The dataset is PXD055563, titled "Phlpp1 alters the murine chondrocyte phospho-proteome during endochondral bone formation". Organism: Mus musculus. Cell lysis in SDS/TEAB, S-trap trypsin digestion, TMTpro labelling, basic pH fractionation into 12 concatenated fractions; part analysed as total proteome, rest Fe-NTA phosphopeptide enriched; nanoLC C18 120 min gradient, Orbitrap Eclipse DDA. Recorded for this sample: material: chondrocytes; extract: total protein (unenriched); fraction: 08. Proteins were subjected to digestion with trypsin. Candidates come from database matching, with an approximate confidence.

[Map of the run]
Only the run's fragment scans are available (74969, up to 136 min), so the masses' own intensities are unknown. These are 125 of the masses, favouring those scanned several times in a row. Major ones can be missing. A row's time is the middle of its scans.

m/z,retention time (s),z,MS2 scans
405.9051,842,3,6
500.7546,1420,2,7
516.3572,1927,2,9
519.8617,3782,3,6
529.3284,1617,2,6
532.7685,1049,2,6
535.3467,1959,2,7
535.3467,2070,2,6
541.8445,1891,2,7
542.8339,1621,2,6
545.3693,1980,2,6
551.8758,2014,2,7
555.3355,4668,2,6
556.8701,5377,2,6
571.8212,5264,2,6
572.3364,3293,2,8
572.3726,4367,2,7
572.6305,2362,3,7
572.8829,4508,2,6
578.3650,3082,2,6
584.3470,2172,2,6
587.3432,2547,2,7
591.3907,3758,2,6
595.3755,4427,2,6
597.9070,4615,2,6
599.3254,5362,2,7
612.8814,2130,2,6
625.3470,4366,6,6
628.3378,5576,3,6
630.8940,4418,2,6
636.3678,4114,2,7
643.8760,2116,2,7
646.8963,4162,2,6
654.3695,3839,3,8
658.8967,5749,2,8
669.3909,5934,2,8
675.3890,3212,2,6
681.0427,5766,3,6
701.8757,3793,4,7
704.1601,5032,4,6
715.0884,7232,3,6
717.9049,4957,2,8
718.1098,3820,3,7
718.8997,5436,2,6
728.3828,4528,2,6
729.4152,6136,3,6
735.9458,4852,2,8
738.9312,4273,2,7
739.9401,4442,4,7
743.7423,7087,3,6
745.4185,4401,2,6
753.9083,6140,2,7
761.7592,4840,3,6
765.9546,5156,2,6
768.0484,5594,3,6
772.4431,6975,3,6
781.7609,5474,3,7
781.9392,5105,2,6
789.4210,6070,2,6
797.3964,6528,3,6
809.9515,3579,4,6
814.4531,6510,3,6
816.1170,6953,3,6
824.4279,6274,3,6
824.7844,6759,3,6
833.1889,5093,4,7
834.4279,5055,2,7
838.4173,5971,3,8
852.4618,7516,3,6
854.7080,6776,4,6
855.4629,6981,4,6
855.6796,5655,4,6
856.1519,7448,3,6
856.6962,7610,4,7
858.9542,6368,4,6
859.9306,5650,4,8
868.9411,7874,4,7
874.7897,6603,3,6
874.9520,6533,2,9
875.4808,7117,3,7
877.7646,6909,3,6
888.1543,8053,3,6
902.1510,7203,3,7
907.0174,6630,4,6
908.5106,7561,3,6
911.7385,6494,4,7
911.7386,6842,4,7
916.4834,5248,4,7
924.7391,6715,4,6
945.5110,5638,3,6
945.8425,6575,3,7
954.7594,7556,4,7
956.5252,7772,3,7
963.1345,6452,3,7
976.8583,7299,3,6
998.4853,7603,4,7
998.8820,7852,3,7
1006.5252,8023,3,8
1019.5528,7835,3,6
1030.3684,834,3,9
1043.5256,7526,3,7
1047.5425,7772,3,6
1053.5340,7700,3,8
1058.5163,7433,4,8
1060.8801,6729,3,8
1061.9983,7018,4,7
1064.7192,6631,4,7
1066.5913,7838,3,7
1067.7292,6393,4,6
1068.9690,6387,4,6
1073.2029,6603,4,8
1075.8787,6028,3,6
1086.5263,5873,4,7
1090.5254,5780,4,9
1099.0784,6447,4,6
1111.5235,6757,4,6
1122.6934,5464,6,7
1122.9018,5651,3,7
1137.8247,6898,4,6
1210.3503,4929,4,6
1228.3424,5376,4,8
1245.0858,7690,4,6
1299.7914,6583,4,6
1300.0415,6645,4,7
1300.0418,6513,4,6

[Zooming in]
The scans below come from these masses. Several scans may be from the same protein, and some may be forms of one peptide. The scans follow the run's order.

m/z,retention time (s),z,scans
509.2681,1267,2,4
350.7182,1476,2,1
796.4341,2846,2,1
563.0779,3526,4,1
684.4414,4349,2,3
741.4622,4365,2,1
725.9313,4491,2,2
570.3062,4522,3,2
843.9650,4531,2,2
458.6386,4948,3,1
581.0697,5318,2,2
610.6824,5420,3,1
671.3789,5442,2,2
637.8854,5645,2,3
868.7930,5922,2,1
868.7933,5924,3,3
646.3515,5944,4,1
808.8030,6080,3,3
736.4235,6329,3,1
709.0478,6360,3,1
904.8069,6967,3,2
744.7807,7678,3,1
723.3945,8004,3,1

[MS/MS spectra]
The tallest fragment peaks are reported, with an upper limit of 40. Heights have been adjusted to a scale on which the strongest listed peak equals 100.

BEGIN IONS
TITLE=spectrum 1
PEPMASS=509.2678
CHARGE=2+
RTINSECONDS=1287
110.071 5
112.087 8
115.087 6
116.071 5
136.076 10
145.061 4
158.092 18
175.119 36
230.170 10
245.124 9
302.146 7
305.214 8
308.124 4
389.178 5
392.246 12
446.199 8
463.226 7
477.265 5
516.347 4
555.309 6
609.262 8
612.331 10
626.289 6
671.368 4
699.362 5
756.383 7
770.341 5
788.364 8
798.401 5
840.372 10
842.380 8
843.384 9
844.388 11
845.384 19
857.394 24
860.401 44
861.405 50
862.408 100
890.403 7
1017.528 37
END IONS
Peak labels: 175.119 [y1+ +R]; 463.226 [y5+]; 626.289 [y6+ +Y]; 392.246 [b1+ +(tmtpro)-S]; 555.309 [b2+ +Y]; 612.331 [b3+ +G]; 699.362 [b4+ +S]; 756.383 [b5+ +G]; 158.092 [y1-NH3+]; 245.124 [y2-NH3+]; 302.146 [y3-NH3+]; 389.178 [y4-NH3+]; 446.199 [y5-NH3+]; 609.262 [y6-NH3+]; 671.368 [a4+]; 1017.528 [prec+]; 308.124 [internal YGS]; 112.087 [imm(R-NH3)]; 136.076 [imm(Y)]; 305.214 [tag ion]
What it could be:
- (tmtpro)-SYGSGSR, 0.99
Protein: Cleavage and polyadenylation specificity factor subunit 6 (Cpsf6, Q6NVF9)

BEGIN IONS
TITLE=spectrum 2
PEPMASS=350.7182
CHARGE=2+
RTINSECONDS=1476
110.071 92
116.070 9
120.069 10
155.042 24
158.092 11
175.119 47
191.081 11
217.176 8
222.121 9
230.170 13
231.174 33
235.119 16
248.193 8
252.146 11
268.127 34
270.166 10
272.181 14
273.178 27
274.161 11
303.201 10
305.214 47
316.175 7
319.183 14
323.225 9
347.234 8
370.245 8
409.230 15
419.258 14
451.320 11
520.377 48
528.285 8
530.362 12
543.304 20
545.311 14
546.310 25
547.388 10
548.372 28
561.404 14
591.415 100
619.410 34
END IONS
Peak labels: none
What it could be: none found

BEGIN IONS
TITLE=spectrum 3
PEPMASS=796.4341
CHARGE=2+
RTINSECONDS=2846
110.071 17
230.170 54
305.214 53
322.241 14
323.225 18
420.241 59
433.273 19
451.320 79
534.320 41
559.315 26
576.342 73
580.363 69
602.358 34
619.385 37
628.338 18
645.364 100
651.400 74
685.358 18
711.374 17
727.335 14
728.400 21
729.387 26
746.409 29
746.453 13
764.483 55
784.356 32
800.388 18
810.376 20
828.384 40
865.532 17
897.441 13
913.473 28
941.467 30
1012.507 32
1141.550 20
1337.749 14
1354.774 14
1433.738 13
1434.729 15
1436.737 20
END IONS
Peak labels: 451.320 [y1+ +K(tmtpro)]; 580.363 [y2+ +E]; 651.400 [y3+ +A]; 764.483 [y4+ +L]; 865.532 [y5+ +T]; 433.273 [y5++]; 420.241 [b1+ +(tmtpro)-D]; 576.342 [b2+ +R]; 727.335 [b3+ +C(triox)]; 828.384 [b4+ +T]; 941.467 [b5+ +L]; 1012.507 [b6+ +A]; 1141.550 [b7+ +E]; 559.315 [b2-NH3+]; 810.376 [b4-H2O+]; 800.388 [a4+]; 913.473 [a5+]; 305.214 [tag ion]
What it could be:
- (tmtpro)-DRC(triox)TLAEK(tmtpro), 0.90
Protein: Cofilin-1 (Cfl1, P18760)

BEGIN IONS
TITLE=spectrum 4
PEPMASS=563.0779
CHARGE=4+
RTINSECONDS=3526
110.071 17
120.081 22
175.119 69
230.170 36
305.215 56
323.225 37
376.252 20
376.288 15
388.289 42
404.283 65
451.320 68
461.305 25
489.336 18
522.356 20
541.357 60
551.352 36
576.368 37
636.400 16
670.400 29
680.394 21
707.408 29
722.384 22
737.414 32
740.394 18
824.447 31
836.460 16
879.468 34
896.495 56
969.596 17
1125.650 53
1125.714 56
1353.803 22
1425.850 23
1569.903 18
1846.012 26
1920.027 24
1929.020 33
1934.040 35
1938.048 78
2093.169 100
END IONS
Peak labels: 175.119 [y1+ +R]; 541.357 [y4+ +PLR]; 670.400 [y5+ +E]; 896.495 [y7+ +PE]; 1425.850 [y9+ +PK(tmtpro)]; 1569.903 [y11+ +GS]; 1846.012 [y13+ +FE]; 404.283 [b1+ +(tmtpro)-V]; 551.352 [b2+ +F]; 680.394 [b3+ +E]; 737.414 [b4+ +G]; 824.447 [b5+ +S]; 1353.803 [b7+ +PK(tmtpro)]; 879.468 [y7-NH3+]; 376.288 [a1+]; 722.384 [internal PEEPLR]; 120.081 [imm(F)]; 305.215 [tag ion]
What it could be:
- (tmtpro)-VFEGSPK(tmtpro)PEEPLRR, 0.99
Protein: Neutral cholesterol ester hydrolase 1 (Nceh1, Q8BLF1)

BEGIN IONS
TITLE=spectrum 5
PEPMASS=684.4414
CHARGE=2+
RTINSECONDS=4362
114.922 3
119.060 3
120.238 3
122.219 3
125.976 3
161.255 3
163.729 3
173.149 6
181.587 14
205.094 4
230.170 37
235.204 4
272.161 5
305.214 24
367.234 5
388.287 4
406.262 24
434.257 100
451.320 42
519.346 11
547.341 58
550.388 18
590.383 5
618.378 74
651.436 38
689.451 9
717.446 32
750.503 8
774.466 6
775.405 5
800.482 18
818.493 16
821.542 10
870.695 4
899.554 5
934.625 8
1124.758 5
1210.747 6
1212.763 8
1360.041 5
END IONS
Peak labels: 451.320 [y1+ +K(tmtpro)]; 550.388 [y2+ +V]; 651.436 [y3+ +T]; 750.503 [y4+ +V]; 821.542 [y5+ +A]; 934.625 [y6+ +I]; 434.257 [b1+ +(tmtpro)-E]; 547.341 [b2+ +I]; 618.378 [b3+ +A]; 717.446 [b4+ +V]; 818.493 [b5+ +T]; 800.482 [b5-H2O+]; 899.554 [b6-H2O+]; 406.262 [a1+]; 519.346 [a2+]; 590.383 [a3+]; 689.451 [a4+]; 272.161 [internal AVT]; 305.214 [tag ion]
What it could be:
- (tmtpro)-EIAVTVK(tmtpro), 0.99
Protein: T-complex protein 1 subunit eta (Cct7, P80313)

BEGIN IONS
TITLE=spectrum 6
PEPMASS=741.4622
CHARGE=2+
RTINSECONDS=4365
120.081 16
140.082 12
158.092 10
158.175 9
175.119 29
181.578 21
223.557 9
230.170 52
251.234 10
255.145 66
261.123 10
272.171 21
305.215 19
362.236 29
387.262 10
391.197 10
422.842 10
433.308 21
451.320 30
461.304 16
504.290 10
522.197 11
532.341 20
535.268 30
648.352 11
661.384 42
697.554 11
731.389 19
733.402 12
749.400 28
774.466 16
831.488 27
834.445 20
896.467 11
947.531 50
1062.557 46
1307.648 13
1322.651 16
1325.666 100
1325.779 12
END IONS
Peak labels: 451.320 [y1+ +K(tmtpro)]; 362.236 [b1+ +(tmtpro)-G]; 461.304 [b2+ +V]; 532.341 [b3+ +A]; 661.384 [b4+ +E]; 774.466 [b5+ +L]; 831.488 [b6+ +G]; 433.308 [a2+]; 305.215 [tag ion]
What it could be:
- (tmtpro)-GVAELGVTK(tmtpro), 0.99
Protein: Protein FAM32A (Fam32a, Q9CR80)

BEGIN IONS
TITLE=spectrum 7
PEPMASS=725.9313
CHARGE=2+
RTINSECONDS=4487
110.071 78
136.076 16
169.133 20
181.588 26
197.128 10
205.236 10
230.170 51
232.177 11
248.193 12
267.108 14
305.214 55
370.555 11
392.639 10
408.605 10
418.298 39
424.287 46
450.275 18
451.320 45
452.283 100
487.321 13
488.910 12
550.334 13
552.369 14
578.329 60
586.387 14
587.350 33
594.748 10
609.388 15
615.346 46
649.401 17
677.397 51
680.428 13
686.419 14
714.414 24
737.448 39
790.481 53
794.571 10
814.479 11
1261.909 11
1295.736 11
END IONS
Peak labels: 451.320 [y1+ +K(tmtpro)]; 552.369 [y2+ +T]; 609.388 [y3+ +G]; 680.428 [y4+ +A]; 737.448 [y5+ +G]; 452.283 [b1+ +(tmtpro)-F]; 615.346 [b2+ +Y]; 714.414 [b3+ +V]; 424.287 [a1+]; 587.350 [a2+]; 686.419 [a3+]; 136.076 [imm(Y)]; 305.214 [tag ion]
What it could be:
- (tmtpro)-FYVGAGTK(tmtpro), 0.99
Protein: V-type proton ATPase 116 kDa subunit a 2 (Atp6v0a2, P15920)

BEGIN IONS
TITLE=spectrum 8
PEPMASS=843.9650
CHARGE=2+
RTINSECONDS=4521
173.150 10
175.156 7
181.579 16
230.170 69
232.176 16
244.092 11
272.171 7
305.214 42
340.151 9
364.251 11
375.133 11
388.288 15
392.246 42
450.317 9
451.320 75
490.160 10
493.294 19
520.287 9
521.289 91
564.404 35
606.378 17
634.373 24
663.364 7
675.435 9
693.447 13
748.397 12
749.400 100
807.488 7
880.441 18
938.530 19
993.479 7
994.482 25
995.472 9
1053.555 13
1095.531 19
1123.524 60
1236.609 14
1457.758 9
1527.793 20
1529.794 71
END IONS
Peak labels: 451.320 [y1+ +K(tmtpro)]; 564.404 [y2+ +I]; 693.447 [y3+ +E]; 807.488 [y4+ +N]; 938.530 [y5+ +M]; 1053.555 [y6+ +D]; 392.246 [b1+ +(tmtpro)-S]; 521.289 [b2+ +E]; 634.373 [b3+ +I]; 749.400 [b4+ +D]; 880.441 [b5+ +M]; 994.482 [b6+ +N]; 1123.524 [b7+ +E]; 1236.609 [b8+ +I]; 675.435 [y3-H2O+]; 364.251 [a1+]; 493.294 [a2+]; 606.378 [a3+]; 1095.531 [a7+]; 244.092 [internal NE]; 375.133 [internal MNE]; 490.160 [internal DMNE]; 305.214 [tag ion]
What it could be:
- (tmtpro)-SEIDMNEIK(tmtpro), 0.99
Protein: Annexin A1 (Anxa1, P10107)

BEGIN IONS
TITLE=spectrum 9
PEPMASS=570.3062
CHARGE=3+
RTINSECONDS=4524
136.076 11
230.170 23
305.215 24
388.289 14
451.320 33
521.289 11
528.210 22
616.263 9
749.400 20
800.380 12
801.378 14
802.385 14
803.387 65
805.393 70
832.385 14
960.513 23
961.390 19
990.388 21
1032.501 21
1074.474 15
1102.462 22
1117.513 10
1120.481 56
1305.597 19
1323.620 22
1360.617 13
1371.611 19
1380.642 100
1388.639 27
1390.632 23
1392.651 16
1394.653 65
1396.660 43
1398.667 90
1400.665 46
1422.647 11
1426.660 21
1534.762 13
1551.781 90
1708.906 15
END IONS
Peak labels: 451.320 [y1+ +K(tmtpro)]; 960.513 [y5+]; 521.289 [b2+ +(tmtpro)-SE]; 749.400 [b4+ +ID]; 1708.906 [prec+]; 305.215 [tag ion]
What it could be:
- (tmtpro)-SEIDMNEIK(tmtpro) plus a sodium ion in place of a proton (+21.982 Da), site not determined, 0.25
- another sequence or form, 0.75
Protein: Annexin A1 (Anxa1, P10107), if the peptide is right

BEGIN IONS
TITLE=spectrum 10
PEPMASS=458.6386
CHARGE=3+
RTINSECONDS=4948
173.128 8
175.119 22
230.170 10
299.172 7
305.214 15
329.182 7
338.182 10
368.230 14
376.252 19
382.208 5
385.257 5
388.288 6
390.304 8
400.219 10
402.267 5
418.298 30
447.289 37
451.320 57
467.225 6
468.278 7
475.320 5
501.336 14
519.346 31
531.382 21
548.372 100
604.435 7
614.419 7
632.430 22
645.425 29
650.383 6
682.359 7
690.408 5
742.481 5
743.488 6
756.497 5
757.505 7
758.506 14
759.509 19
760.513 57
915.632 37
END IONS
Peak labels: 451.320 [y1+ +K(tmtpro)]; 548.372 [y2+ +P]; 645.425 [y3+ +P]; 742.481 [y4+ +P]; 418.298 [b1+ +(tmtpro)-L]; 519.346 [b2+ +T]; 632.430 [b3+ +L]; 501.336 [b2-H2O+]; 614.419 [b3-H2O+]; 390.304 [a1+]; 604.435 [a3+]; 305.214 [tag ion]
What it could be:
- (tmtpro)-LTLPPPK(tmtpro), 0.99
Protein: Large ribosomal subunit protein mL51 (Mrpl51, Q9CPY1) (or a close relative)

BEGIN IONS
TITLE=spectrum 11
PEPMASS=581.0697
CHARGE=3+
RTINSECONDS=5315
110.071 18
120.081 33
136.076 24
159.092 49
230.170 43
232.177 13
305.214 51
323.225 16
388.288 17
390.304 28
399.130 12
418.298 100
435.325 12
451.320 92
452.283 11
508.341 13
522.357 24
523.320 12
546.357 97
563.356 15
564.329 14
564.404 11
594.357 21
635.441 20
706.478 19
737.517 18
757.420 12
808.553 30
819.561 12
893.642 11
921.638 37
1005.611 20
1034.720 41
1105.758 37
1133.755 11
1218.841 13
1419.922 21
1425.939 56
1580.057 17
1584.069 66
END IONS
Peak labels: 451.320 [y1+ +K(tmtpro)]; 522.357 [y2+ +A]; 635.441 [y3+ +L]; 706.478 [y4+ +A]; 819.561 [y5+ +L]; 737.517 [b1+ +(tmtpro)-K(tmtpro)]; 808.553 [b2+ +A]; 921.638 [b3+ +L]; 1034.720 [b4+ +L]; 1105.758 [b5+ +A]; 1218.841 [b6+ +L]; 893.642 [a3+]; 305.214 [tag ion]
What it could be:
- (tmtpro)-K(tmtpro)ALLALAK(tmtpro) via the M+1 peak, 0.99
Protein: Annexin A1 (Anxa1, P10107)

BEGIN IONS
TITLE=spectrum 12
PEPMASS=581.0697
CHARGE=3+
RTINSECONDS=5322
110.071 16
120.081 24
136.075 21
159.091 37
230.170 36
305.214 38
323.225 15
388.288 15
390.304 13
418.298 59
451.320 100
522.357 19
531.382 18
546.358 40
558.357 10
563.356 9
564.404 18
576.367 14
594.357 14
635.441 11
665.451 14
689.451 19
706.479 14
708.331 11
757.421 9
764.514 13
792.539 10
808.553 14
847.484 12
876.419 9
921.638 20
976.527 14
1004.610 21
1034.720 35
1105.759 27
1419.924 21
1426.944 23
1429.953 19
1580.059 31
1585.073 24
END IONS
Peak labels: 451.320 [y1+ +K(tmtpro)]; 522.357 [y2+ +A]; 635.441 [y3+ +L]; 706.479 [y4+ +A]; 808.553 [b2+ +(tmtpro)-K(tmtpro)A]; 921.638 [b3+ +L]; 1034.720 [b4+ +L]; 1105.759 [b5+ +A]; 689.451 [y4-NH3+]; 305.214 [tag ion]
What it could be:
- (tmtpro)-K(tmtpro)ALLALAK(tmtpro) via the M+1 peak, 0.99
Protein: Annexin A1 (Anxa1, P10107)

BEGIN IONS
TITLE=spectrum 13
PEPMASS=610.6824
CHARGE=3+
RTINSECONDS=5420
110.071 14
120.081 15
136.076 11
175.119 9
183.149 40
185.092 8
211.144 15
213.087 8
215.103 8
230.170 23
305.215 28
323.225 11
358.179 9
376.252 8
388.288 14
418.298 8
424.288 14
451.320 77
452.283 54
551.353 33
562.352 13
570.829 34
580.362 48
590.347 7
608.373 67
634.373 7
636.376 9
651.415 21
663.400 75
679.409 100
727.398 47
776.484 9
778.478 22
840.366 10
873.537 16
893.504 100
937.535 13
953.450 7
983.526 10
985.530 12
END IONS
Peak labels: 451.320 [y1+ +K(tmtpro)]; 580.362 [y2+ +E]; 727.398 [y3+ +M(ox)]; 937.535 [y5+ +PI]; 452.283 [b1+ +(tmtpro)-F]; 551.353 [b2+ +V]; 608.373 [b3+ +G]; 679.409 [b4+ +A]; 778.478 [b5+ +V]; 893.504 [b6+ +D]; 562.352 [y2-H2O+]; 663.400 [y3-CH4SO+]; 776.484 [y4-CH4SO+]; 873.537 [y5-CH4SO+]; 424.288 [a1+]; 651.415 [a4+]; 183.149 [internal PI-CO]; 185.092 [internal DP-CO]; 211.144 [internal PI]; 213.087 [internal DP]; 215.103 [internal VD]; 358.179 [internal PIM(ox)]; 120.081 [imm(F)]; 305.215 [tag ion]
What it could be:
- (tmtpro)-FVGAVDPIM(ox)EK(tmtpro), 0.99
Protein: Argininosuccinate lyase (Asl, Q91YI0)

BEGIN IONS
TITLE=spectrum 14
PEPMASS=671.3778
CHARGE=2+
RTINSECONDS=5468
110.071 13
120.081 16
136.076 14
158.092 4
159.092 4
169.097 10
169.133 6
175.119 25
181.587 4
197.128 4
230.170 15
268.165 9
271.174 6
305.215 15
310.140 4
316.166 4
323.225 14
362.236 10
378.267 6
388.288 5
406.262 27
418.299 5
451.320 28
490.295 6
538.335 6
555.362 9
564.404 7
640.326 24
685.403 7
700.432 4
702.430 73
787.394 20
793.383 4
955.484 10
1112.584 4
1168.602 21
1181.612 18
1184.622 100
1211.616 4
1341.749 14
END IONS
Peak labels: 175.119 [y1+ +R]; 555.362 [y5+]; 702.430 [y6+ +F]; 362.236 [b1+ +(tmtpro)-G]; 640.326 [b3+ +YD]; 787.394 [b4+ +F]; 955.484 [b6+ +PA]; 158.092 [y1-NH3+]; 271.174 [y2-NH3+]; 538.335 [y5-NH3+]; 685.403 [y6-NH3+]; 1341.749 [prec+]; 268.165 [internal PAV]; 316.166 [internal FPA]; 120.081 [imm(F)]; 136.076 [imm(Y)]; 305.215 [tag ion]
What it could be:
- (tmtpro)-GYDFPAVLR, 0.99
Protein: EH domain-containing protein 2 (Ehd2, Q8BH64)

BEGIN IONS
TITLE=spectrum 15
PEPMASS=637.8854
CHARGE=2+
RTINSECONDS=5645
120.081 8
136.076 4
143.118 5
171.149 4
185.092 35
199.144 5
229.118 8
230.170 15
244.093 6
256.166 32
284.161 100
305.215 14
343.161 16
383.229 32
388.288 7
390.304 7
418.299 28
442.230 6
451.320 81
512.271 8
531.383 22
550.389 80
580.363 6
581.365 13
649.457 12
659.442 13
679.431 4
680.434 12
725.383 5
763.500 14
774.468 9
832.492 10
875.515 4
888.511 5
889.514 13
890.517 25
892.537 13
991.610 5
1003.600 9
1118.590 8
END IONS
Peak labels: 451.320 [y1+ +K(tmtpro)]; 550.389 [y2+ +V]; 649.457 [y3+ +V]; 763.500 [y4+ +N]; 892.537 [y5+ +E]; 991.610 [y6+ +V]; 581.365 [y8++ +AV]; 185.092 [b2+ +(ac)-AA]; 284.161 [b3+ +V]; 383.229 [b4+ +V]; 512.271 [b5+ +E]; 725.383 [b7+ +NV]; 875.515 [y5-NH3+]; 256.166 [a3+]; 171.149 [internal VV-CO]; 199.144 [internal VV]; 229.118 [internal VE]; 244.093 [internal EN]; 343.161 [internal VEN]; 442.230 [internal VVEN]; 305.215 [tag ion]
What it could be:
- (ac)-AAVVENVVK(tmtpro), 0.99
Protein: Zinc finger protein ubi-d4 (Dpf2, Q61103)
Probable co-eluting peptide: (tmtpro)-ILQDGGLQVVEK(tmtpro), 3+, precursor 636.39. Ions: 531.383 [b2+]; 580.363 [y2+]; 659.442 [b3+]; 679.431 [y3+]; 774.468 [b4+]; 888.511 [b6+]

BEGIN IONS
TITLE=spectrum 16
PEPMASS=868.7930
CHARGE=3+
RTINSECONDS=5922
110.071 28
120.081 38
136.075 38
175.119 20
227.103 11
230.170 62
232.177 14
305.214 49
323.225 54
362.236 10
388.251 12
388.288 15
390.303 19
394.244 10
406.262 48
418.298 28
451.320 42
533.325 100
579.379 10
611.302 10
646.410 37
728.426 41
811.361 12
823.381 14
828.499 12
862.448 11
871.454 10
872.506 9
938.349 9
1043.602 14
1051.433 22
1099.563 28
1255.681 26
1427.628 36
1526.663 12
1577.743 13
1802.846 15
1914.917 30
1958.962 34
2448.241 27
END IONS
Peak labels: 451.320 [y1+ +K(tmtpro)]; 579.379 [y2+ +Q]; 1043.602 [y6+]; 1255.681 [y8+ +PD]; 1958.962 [y14+]; 418.298 [b1+ +(tmtpro)-I]; 533.325 [b2+ +D]; 646.410 [b3+ +L]; 872.506 [b5+ +PE]; 390.303 [a1+]; 136.075 [imm(Y)]; 305.214 [tag ion]
What it could be:
- (tmtpro)-IDLPEYQGEPDEISIQK(tmtpro) with a sodium ion in place of a proton (+21.982 Da); the site is not settled, 0.90
Protein: Inosine triphosphate pyrophosphatase (Itpa, Q9D892)

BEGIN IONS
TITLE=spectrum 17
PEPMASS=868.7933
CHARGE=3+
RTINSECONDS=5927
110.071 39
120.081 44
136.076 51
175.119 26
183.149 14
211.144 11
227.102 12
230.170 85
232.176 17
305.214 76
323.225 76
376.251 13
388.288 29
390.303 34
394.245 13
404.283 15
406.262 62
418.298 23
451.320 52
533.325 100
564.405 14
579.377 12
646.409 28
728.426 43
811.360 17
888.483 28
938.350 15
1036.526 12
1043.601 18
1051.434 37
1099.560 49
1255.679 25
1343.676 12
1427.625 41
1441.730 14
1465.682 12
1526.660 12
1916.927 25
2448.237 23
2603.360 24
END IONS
Same precursor as scan 16 and at about the same time. The peaks in common include scan 16's b1+, b2+, b3+, y1+, y2+, y6+ and y8+.
Peak labels: 451.320 [y1+ +K(tmtpro)]; 579.377 [y2+ +Q]; 1043.601 [y6+]; 1255.679 [y8+ +PD]; 1036.526 [y15++]; 418.298 [b1+ +(tmtpro)-I]; 533.325 [b2+ +D]; 646.409 [b3+ +L]; 390.303 [a1+]; 136.076 [imm(Y)]; 305.214 [tag ion]
What it could be:
- (tmtpro)-IDLPEYQGEPDEISIQK(tmtpro) plus a sodium ion in place of a proton (+21.982 Da), site not determined, 0.90
Protein: Inosine triphosphate pyrophosphatase (Itpa, Q9D892)

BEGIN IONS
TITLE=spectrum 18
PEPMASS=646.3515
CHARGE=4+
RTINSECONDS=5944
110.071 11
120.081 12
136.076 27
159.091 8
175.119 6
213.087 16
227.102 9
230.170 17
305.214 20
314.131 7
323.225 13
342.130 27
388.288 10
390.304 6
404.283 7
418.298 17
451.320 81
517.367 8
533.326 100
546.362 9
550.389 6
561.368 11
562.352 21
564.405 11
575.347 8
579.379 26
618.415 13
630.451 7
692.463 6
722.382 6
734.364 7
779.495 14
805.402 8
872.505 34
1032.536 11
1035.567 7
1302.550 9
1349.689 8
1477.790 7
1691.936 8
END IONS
Against scan 16, this peptide measures about 21.98 Da lighter. The peaks in common include scan 16's b1+, b2+, b5+, y1+ and y2+.
Peak labels: 451.320 [y1+ +K(tmtpro)]; 579.379 [y2+ +Q]; 692.463 [y3+ +I]; 779.495 [y4+ +S]; 418.298 [b1+ +(tmtpro)-I]; 533.326 [b2+ +D]; 872.505 [b5+ +LPE]; 1035.567 [b6+ +Y]; 1349.689 [b9+ +QGE]; 561.368 [y2-H2O+]; 562.352 [y2-NH3+]; 390.304 [a1+]; 618.415 [a3+]; 213.087 [internal PD]; 227.102 [internal PE]; 342.130 [internal EPD]; 136.076 [imm(Y)]; 305.214 [tag ion]
What it could be:
- (tmtpro)-IDLPEYQGEPDEISIQK(tmtpro), 0.99
Protein: Inosine triphosphate pyrophosphatase (Itpa, Q9D892)

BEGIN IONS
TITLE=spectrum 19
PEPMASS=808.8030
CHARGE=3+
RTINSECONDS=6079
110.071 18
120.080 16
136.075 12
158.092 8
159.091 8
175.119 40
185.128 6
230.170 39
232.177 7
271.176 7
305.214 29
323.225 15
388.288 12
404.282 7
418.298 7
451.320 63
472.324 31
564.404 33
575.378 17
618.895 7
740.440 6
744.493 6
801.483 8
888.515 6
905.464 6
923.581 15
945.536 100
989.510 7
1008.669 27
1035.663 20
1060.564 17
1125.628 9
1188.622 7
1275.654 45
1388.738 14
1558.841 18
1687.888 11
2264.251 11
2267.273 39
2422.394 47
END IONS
Peak labels: 175.119 [y1+ +R]; 472.324 [y4+ +ALL]; 801.483 [y7+ +SLE]; 888.515 [y8+ +S]; 945.536 [y9+ +G]; 1060.564 [y10+ +D]; 1188.622 [y11+ +Q]; 1275.654 [y12+ +S]; 1388.738 [y13+ +I]; 1558.841 [y15+ +GL]; 1687.888 [y16+ +E]; 923.581 [b3+ +(tmtpro)-K(tmtpro)EG]; 575.378 [b5++ +LI]; 618.895 [b6++ +S]; 740.440 [b8++ +QD]; 158.092 [y1-NH3+]; 271.176 [y2-NH3+]; 185.128 [internal AL]; 305.214 [tag ion]
What it could be:
- (tmtpro)-K(tmtpro)EGLISQDGSSLEALLR, 0.99
Protein: Zinc finger protein ubi-d4 (Dpf2, Q61103)

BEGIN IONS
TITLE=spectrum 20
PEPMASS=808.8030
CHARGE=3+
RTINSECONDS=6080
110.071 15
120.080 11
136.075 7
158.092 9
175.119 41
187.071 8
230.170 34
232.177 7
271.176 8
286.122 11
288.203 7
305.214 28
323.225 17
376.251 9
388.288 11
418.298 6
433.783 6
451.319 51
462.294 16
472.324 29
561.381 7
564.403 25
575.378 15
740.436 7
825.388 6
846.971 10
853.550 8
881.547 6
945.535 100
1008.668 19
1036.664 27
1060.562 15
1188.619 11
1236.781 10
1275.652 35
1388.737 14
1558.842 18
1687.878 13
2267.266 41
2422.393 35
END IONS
Same precursor as scan 19 and at about the same time. Shared peaks include scan 19's y4+, y9+, y10+, y11+, y12+, y13+, y15+ and y16+.
Peak labels: 175.119 [y1+ +R]; 288.203 [y2+ +L]; 472.324 [y4+ +AL]; 945.535 [y9+]; 1060.562 [y10+ +D]; 1188.619 [y11+ +Q]; 1275.652 [y12+ +S]; 1388.737 [y13+ +I]; 1558.842 [y15+ +GL]; 1687.878 [y16+ +E]; 433.783 [b2++ +(tmtpro)-K(tmtpro)E]; 462.294 [b3++ +G]; 1036.664 [b4+ +L]; 575.378 [b5++ +I]; 1236.781 [b6+ +S]; 740.436 [b8++ +QD]; 158.092 [y1-NH3+]; 271.176 [y2-NH3+]; 846.971 [b11-H2O++]; 1008.668 [a4+]; 187.071 [internal EG]; 305.214 [tag ion]
What it could be:
- (tmtpro)-K(tmtpro)EGLISQDGSSLEALLR, 0.99
Protein: Zinc finger protein ubi-d4 (Dpf2, Q61103)

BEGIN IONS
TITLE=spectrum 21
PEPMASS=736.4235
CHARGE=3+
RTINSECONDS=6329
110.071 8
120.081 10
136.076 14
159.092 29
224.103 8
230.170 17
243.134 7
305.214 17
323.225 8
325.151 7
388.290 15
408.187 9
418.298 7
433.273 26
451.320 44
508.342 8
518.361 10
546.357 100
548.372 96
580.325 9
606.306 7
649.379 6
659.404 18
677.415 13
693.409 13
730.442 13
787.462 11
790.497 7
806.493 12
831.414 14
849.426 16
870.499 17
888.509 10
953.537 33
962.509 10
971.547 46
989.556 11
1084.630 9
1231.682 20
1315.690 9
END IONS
Peak labels: 451.320 [y1+ +K(tmtpro)]; 548.372 [y2+ +P]; 677.415 [y3+ +E]; 790.497 [y4+ +L]; 433.273 [b2+ +(tmtpro)-GA]; 546.357 [b3+ +L]; 730.442 [b5+ +PS]; 787.462 [b6+ +G]; 888.509 [b7+ +T]; 989.556 [b8+ +T]; 1231.682 [b10+ +IE]; 659.404 [y3-H2O+]; 870.499 [b7-H2O+]; 971.547 [b8-H2O+]; 1084.630 [b9-H2O+]; 518.361 [a3+]; 243.134 [internal IE]; 159.092 [imm(W)]; 305.214 [tag ion]
What it could be:
- (tmtpro)-GALPSGTTIEWLEPK(tmtpro), 0.99
Protein: Oxysterol-binding protein-related protein 11 (Osbpl11, Q8CI95)

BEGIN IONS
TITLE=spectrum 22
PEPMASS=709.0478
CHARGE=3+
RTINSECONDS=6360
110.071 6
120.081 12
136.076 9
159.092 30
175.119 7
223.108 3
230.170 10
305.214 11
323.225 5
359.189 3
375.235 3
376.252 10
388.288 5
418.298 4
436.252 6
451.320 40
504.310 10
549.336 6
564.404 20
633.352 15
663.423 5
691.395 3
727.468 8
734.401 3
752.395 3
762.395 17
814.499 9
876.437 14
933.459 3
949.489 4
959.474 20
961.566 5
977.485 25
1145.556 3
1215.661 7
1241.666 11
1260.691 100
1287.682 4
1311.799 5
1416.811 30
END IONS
Peak labels: 451.320 [y1+ +K(tmtpro)]; 564.404 [y2+ +L]; 727.468 [y3+ +Y]; 814.499 [y4+ +S]; 961.566 [y5+ +F]; 376.252 [b1+ +(tmtpro)-A]; 504.310 [b2+ +Q]; 633.352 [b3+ +E]; 762.395 [b4+ +E]; 876.437 [b5+ +N]; 977.485 [b6+ +T]; 959.474 [b6-H2O+]; 1145.556 [b7-H2O+]; 734.401 [a4+]; 949.489 [a6+]; 120.081 [imm(F)]; 136.076 [imm(Y)]; 159.092 [imm(W)]; 305.214 [tag ion]
What it could be:
- (tmtpro)-AQEENTWFSYLK(tmtpro) via the M+1 peak, 0.99
Protein: Soluble calcium-activated nucleotidase 1 (Cant1, Q8VCF1)

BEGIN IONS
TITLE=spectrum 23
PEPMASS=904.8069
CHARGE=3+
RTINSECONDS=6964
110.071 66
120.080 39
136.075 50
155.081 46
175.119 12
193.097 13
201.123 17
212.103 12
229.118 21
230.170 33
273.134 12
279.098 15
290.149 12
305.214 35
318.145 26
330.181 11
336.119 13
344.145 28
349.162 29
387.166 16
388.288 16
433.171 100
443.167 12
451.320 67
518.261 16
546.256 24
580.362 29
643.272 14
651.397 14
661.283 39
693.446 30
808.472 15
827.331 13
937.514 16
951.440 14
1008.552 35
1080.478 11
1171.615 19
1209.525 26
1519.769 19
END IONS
Peak labels: 451.320 [y1+ +K(tmtpro)]; 651.397 [y3+ +EA]; 951.440 [b6+]; 1080.478 [b7+ +E]; 1209.525 [b8+ +E]; 344.145 [internal LDD]; 110.071 [imm(H)]; 120.080 [imm(F)]; 305.214 [tag ion]
What it could be:
- (tmtpro)-DGMLDDEEFALASHLIEAK(tmtpro), 0.85
- another sequence or form, 0.15
Protein: EH domain-containing protein 2 (Ehd2, Q8BH64)

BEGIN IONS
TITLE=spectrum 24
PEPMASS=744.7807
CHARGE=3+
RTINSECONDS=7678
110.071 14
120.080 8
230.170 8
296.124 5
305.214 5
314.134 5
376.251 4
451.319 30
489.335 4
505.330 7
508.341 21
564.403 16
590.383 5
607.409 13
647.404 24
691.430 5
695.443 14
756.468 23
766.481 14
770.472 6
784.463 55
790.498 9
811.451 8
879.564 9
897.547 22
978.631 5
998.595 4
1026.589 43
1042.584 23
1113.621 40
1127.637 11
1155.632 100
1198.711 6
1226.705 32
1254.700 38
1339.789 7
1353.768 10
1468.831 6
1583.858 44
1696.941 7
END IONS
Peak labels: 451.319 [y1+ +K(tmtpro)]; 564.403 [y2+ +L]; 695.443 [y3+ +M]; 766.481 [y4+ +A]; 879.564 [y5+ +L]; 978.631 [y6+ +V]; 376.251 [b1+ +(tmtpro)-A]; 489.335 [b2+ +L]; 590.383 [b3+ +T]; 647.404 [b4+ +G]; 784.463 [b5+ +H]; 897.547 [b6+ +L]; 1026.589 [b7+ +E]; 1155.632 [b8+ +E]; 1254.700 [b9+ +V]; 1353.768 [b10+ +V]; 756.468 [a5+]; 998.595 [a7+]; 1127.637 [a8+]; 1226.705 [a9+]; 110.071 [imm(H)]; 305.214 [tag ion]
What it could be:
- (tmtpro)-ALTGHLEEVVLAMLK(tmtpro), 0.99
Protein: Annexin A1 (Anxa1, P10107)

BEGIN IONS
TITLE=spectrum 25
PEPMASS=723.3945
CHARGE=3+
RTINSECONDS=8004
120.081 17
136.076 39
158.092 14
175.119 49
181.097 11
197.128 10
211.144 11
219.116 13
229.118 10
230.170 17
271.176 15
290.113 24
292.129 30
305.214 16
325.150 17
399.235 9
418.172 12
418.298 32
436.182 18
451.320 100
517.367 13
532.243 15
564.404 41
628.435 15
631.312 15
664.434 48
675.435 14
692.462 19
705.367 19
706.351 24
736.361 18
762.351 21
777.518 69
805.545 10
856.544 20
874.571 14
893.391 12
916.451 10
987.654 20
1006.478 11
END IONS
Peak labels: 451.320 [y1+ +K(tmtpro)]; 564.404 [y2+ +L]; 692.462 [y3+ +Q]; 805.545 [y4+ +L]; 532.243 [b5+]; 631.312 [b6+ +V]; 762.351 [b7+ +M]; 893.391 [b8+ +M]; 1006.478 [b9+ +L]; 675.435 [y3-NH3+]; 219.116 [a2+]; 305.214 [tag ion]
What it could be:
- M(ox)VVDAVMMLDELLQLK(tmtpro), 0.99
Protein: T-complex protein 1 subunit eta (Cct7, P80313)

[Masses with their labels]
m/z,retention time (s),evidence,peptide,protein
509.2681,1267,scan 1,(tmtpro)-SYGSGSR,Cpsf6
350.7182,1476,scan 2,unknown,-
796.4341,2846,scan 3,(tmtpro)-DRC(triox)TLAEK(tmtpro),Cfl1
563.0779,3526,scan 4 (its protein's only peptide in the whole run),(tmtpro)-VFEGSPK(tmtpro)PEEPLRR,Nceh1 (rests on one peptide)
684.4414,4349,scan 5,(tmtpro)-EIAVTVK(tmtpro),Cct7
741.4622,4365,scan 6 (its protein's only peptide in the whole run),(tmtpro)-GVAELGVTK(tmtpro),Fam32a (rests on one peptide)
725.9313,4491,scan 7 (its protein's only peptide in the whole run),(tmtpro)-FYVGAGTK(tmtpro),Atp6v0a2 (rests on one peptide)
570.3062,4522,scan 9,"(tmtpro)-SEIDMNEIK(tmtpro) and a sodium ion in place of a proton (+21.982 Da), position not fixed by the fragments (only a guess)","Anxa1, if the peptide is right"
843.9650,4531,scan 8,(tmtpro)-SEIDMNEIK(tmtpro),Anxa1
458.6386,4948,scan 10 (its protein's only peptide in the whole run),(tmtpro)-LTLPPPK(tmtpro),Mrpl51 (or a close relative) (rests on one peptide)
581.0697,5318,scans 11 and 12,(tmtpro)-K(tmtpro)ALLALAK(tmtpro) via the M+1 peak,Anxa1
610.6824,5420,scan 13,(tmtpro)-FVGAVDPIM(ox)EK(tmtpro),Asl
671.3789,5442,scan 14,(tmtpro)-GYDFPAVLR,Ehd2
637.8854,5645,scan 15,(ac)-AAVVENVVK(tmtpro),Dpf2
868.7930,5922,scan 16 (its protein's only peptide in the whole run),(tmtpro)-IDLPEYQGEPDEISIQK(tmtpro) with a sodium ion in place of a proton (+21.982 Da); the site is not settled,Itpa (rests on one peptide)
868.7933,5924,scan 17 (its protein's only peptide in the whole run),"(tmtpro)-IDLPEYQGEPDEISIQK(tmtpro), carrying a sodium ion in place of a proton (+21.982 Da) at an undetermined site",Itpa (rests on one peptide)
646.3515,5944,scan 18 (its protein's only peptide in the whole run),(tmtpro)-IDLPEYQGEPDEISIQK(tmtpro),Itpa (rests on one peptide)
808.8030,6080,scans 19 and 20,(tmtpro)-K(tmtpro)EGLISQDGSSLEALLR,Dpf2
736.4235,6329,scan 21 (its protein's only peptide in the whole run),(tmtpro)-GALPSGTTIEWLEPK(tmtpro),Osbpl11 (rests on one peptide)
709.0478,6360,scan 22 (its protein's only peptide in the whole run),(tmtpro)-AQEENTWFSYLK(tmtpro) via the M+1 peak,Cant1 (rests on one peptide)
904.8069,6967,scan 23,(tmtpro)-DGMLDDEEFALASHLIEAK(tmtpro),Ehd2
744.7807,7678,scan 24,(tmtpro)-ALTGHLEEVVLAMLK(tmtpro),Anxa1
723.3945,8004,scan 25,M(ox)VVDAVMMLDELLQLK(tmtpro),Cct7

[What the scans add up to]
- Scans 5 and 25: 2 peptides of T-complex protein 1 subunit eta (Cct7, P80313). These scans cover residues 138-144 and 178-193 of its 544 residues.
- Scans 8, 11, 12 and 24: 3 peptides of Annexin A1 (Anxa1, P10107). These scans cover residues 99-113, 178-185 and 304-312 of its 346 residues. Scan 9 may belong here too.
- Scans 14 and 23: 2 peptides of EH domain-containing protein 2 (Ehd2, Q8BH64). These scans cover residues 168-176 and 498-516 of its 543 residues.
- Scans 15, 19 and 20: 2 peptides of Zinc finger protein ubi-d4 (Dpf2, Q61103). These scans cover residues 2-10 and 108-124 of its 391 residues.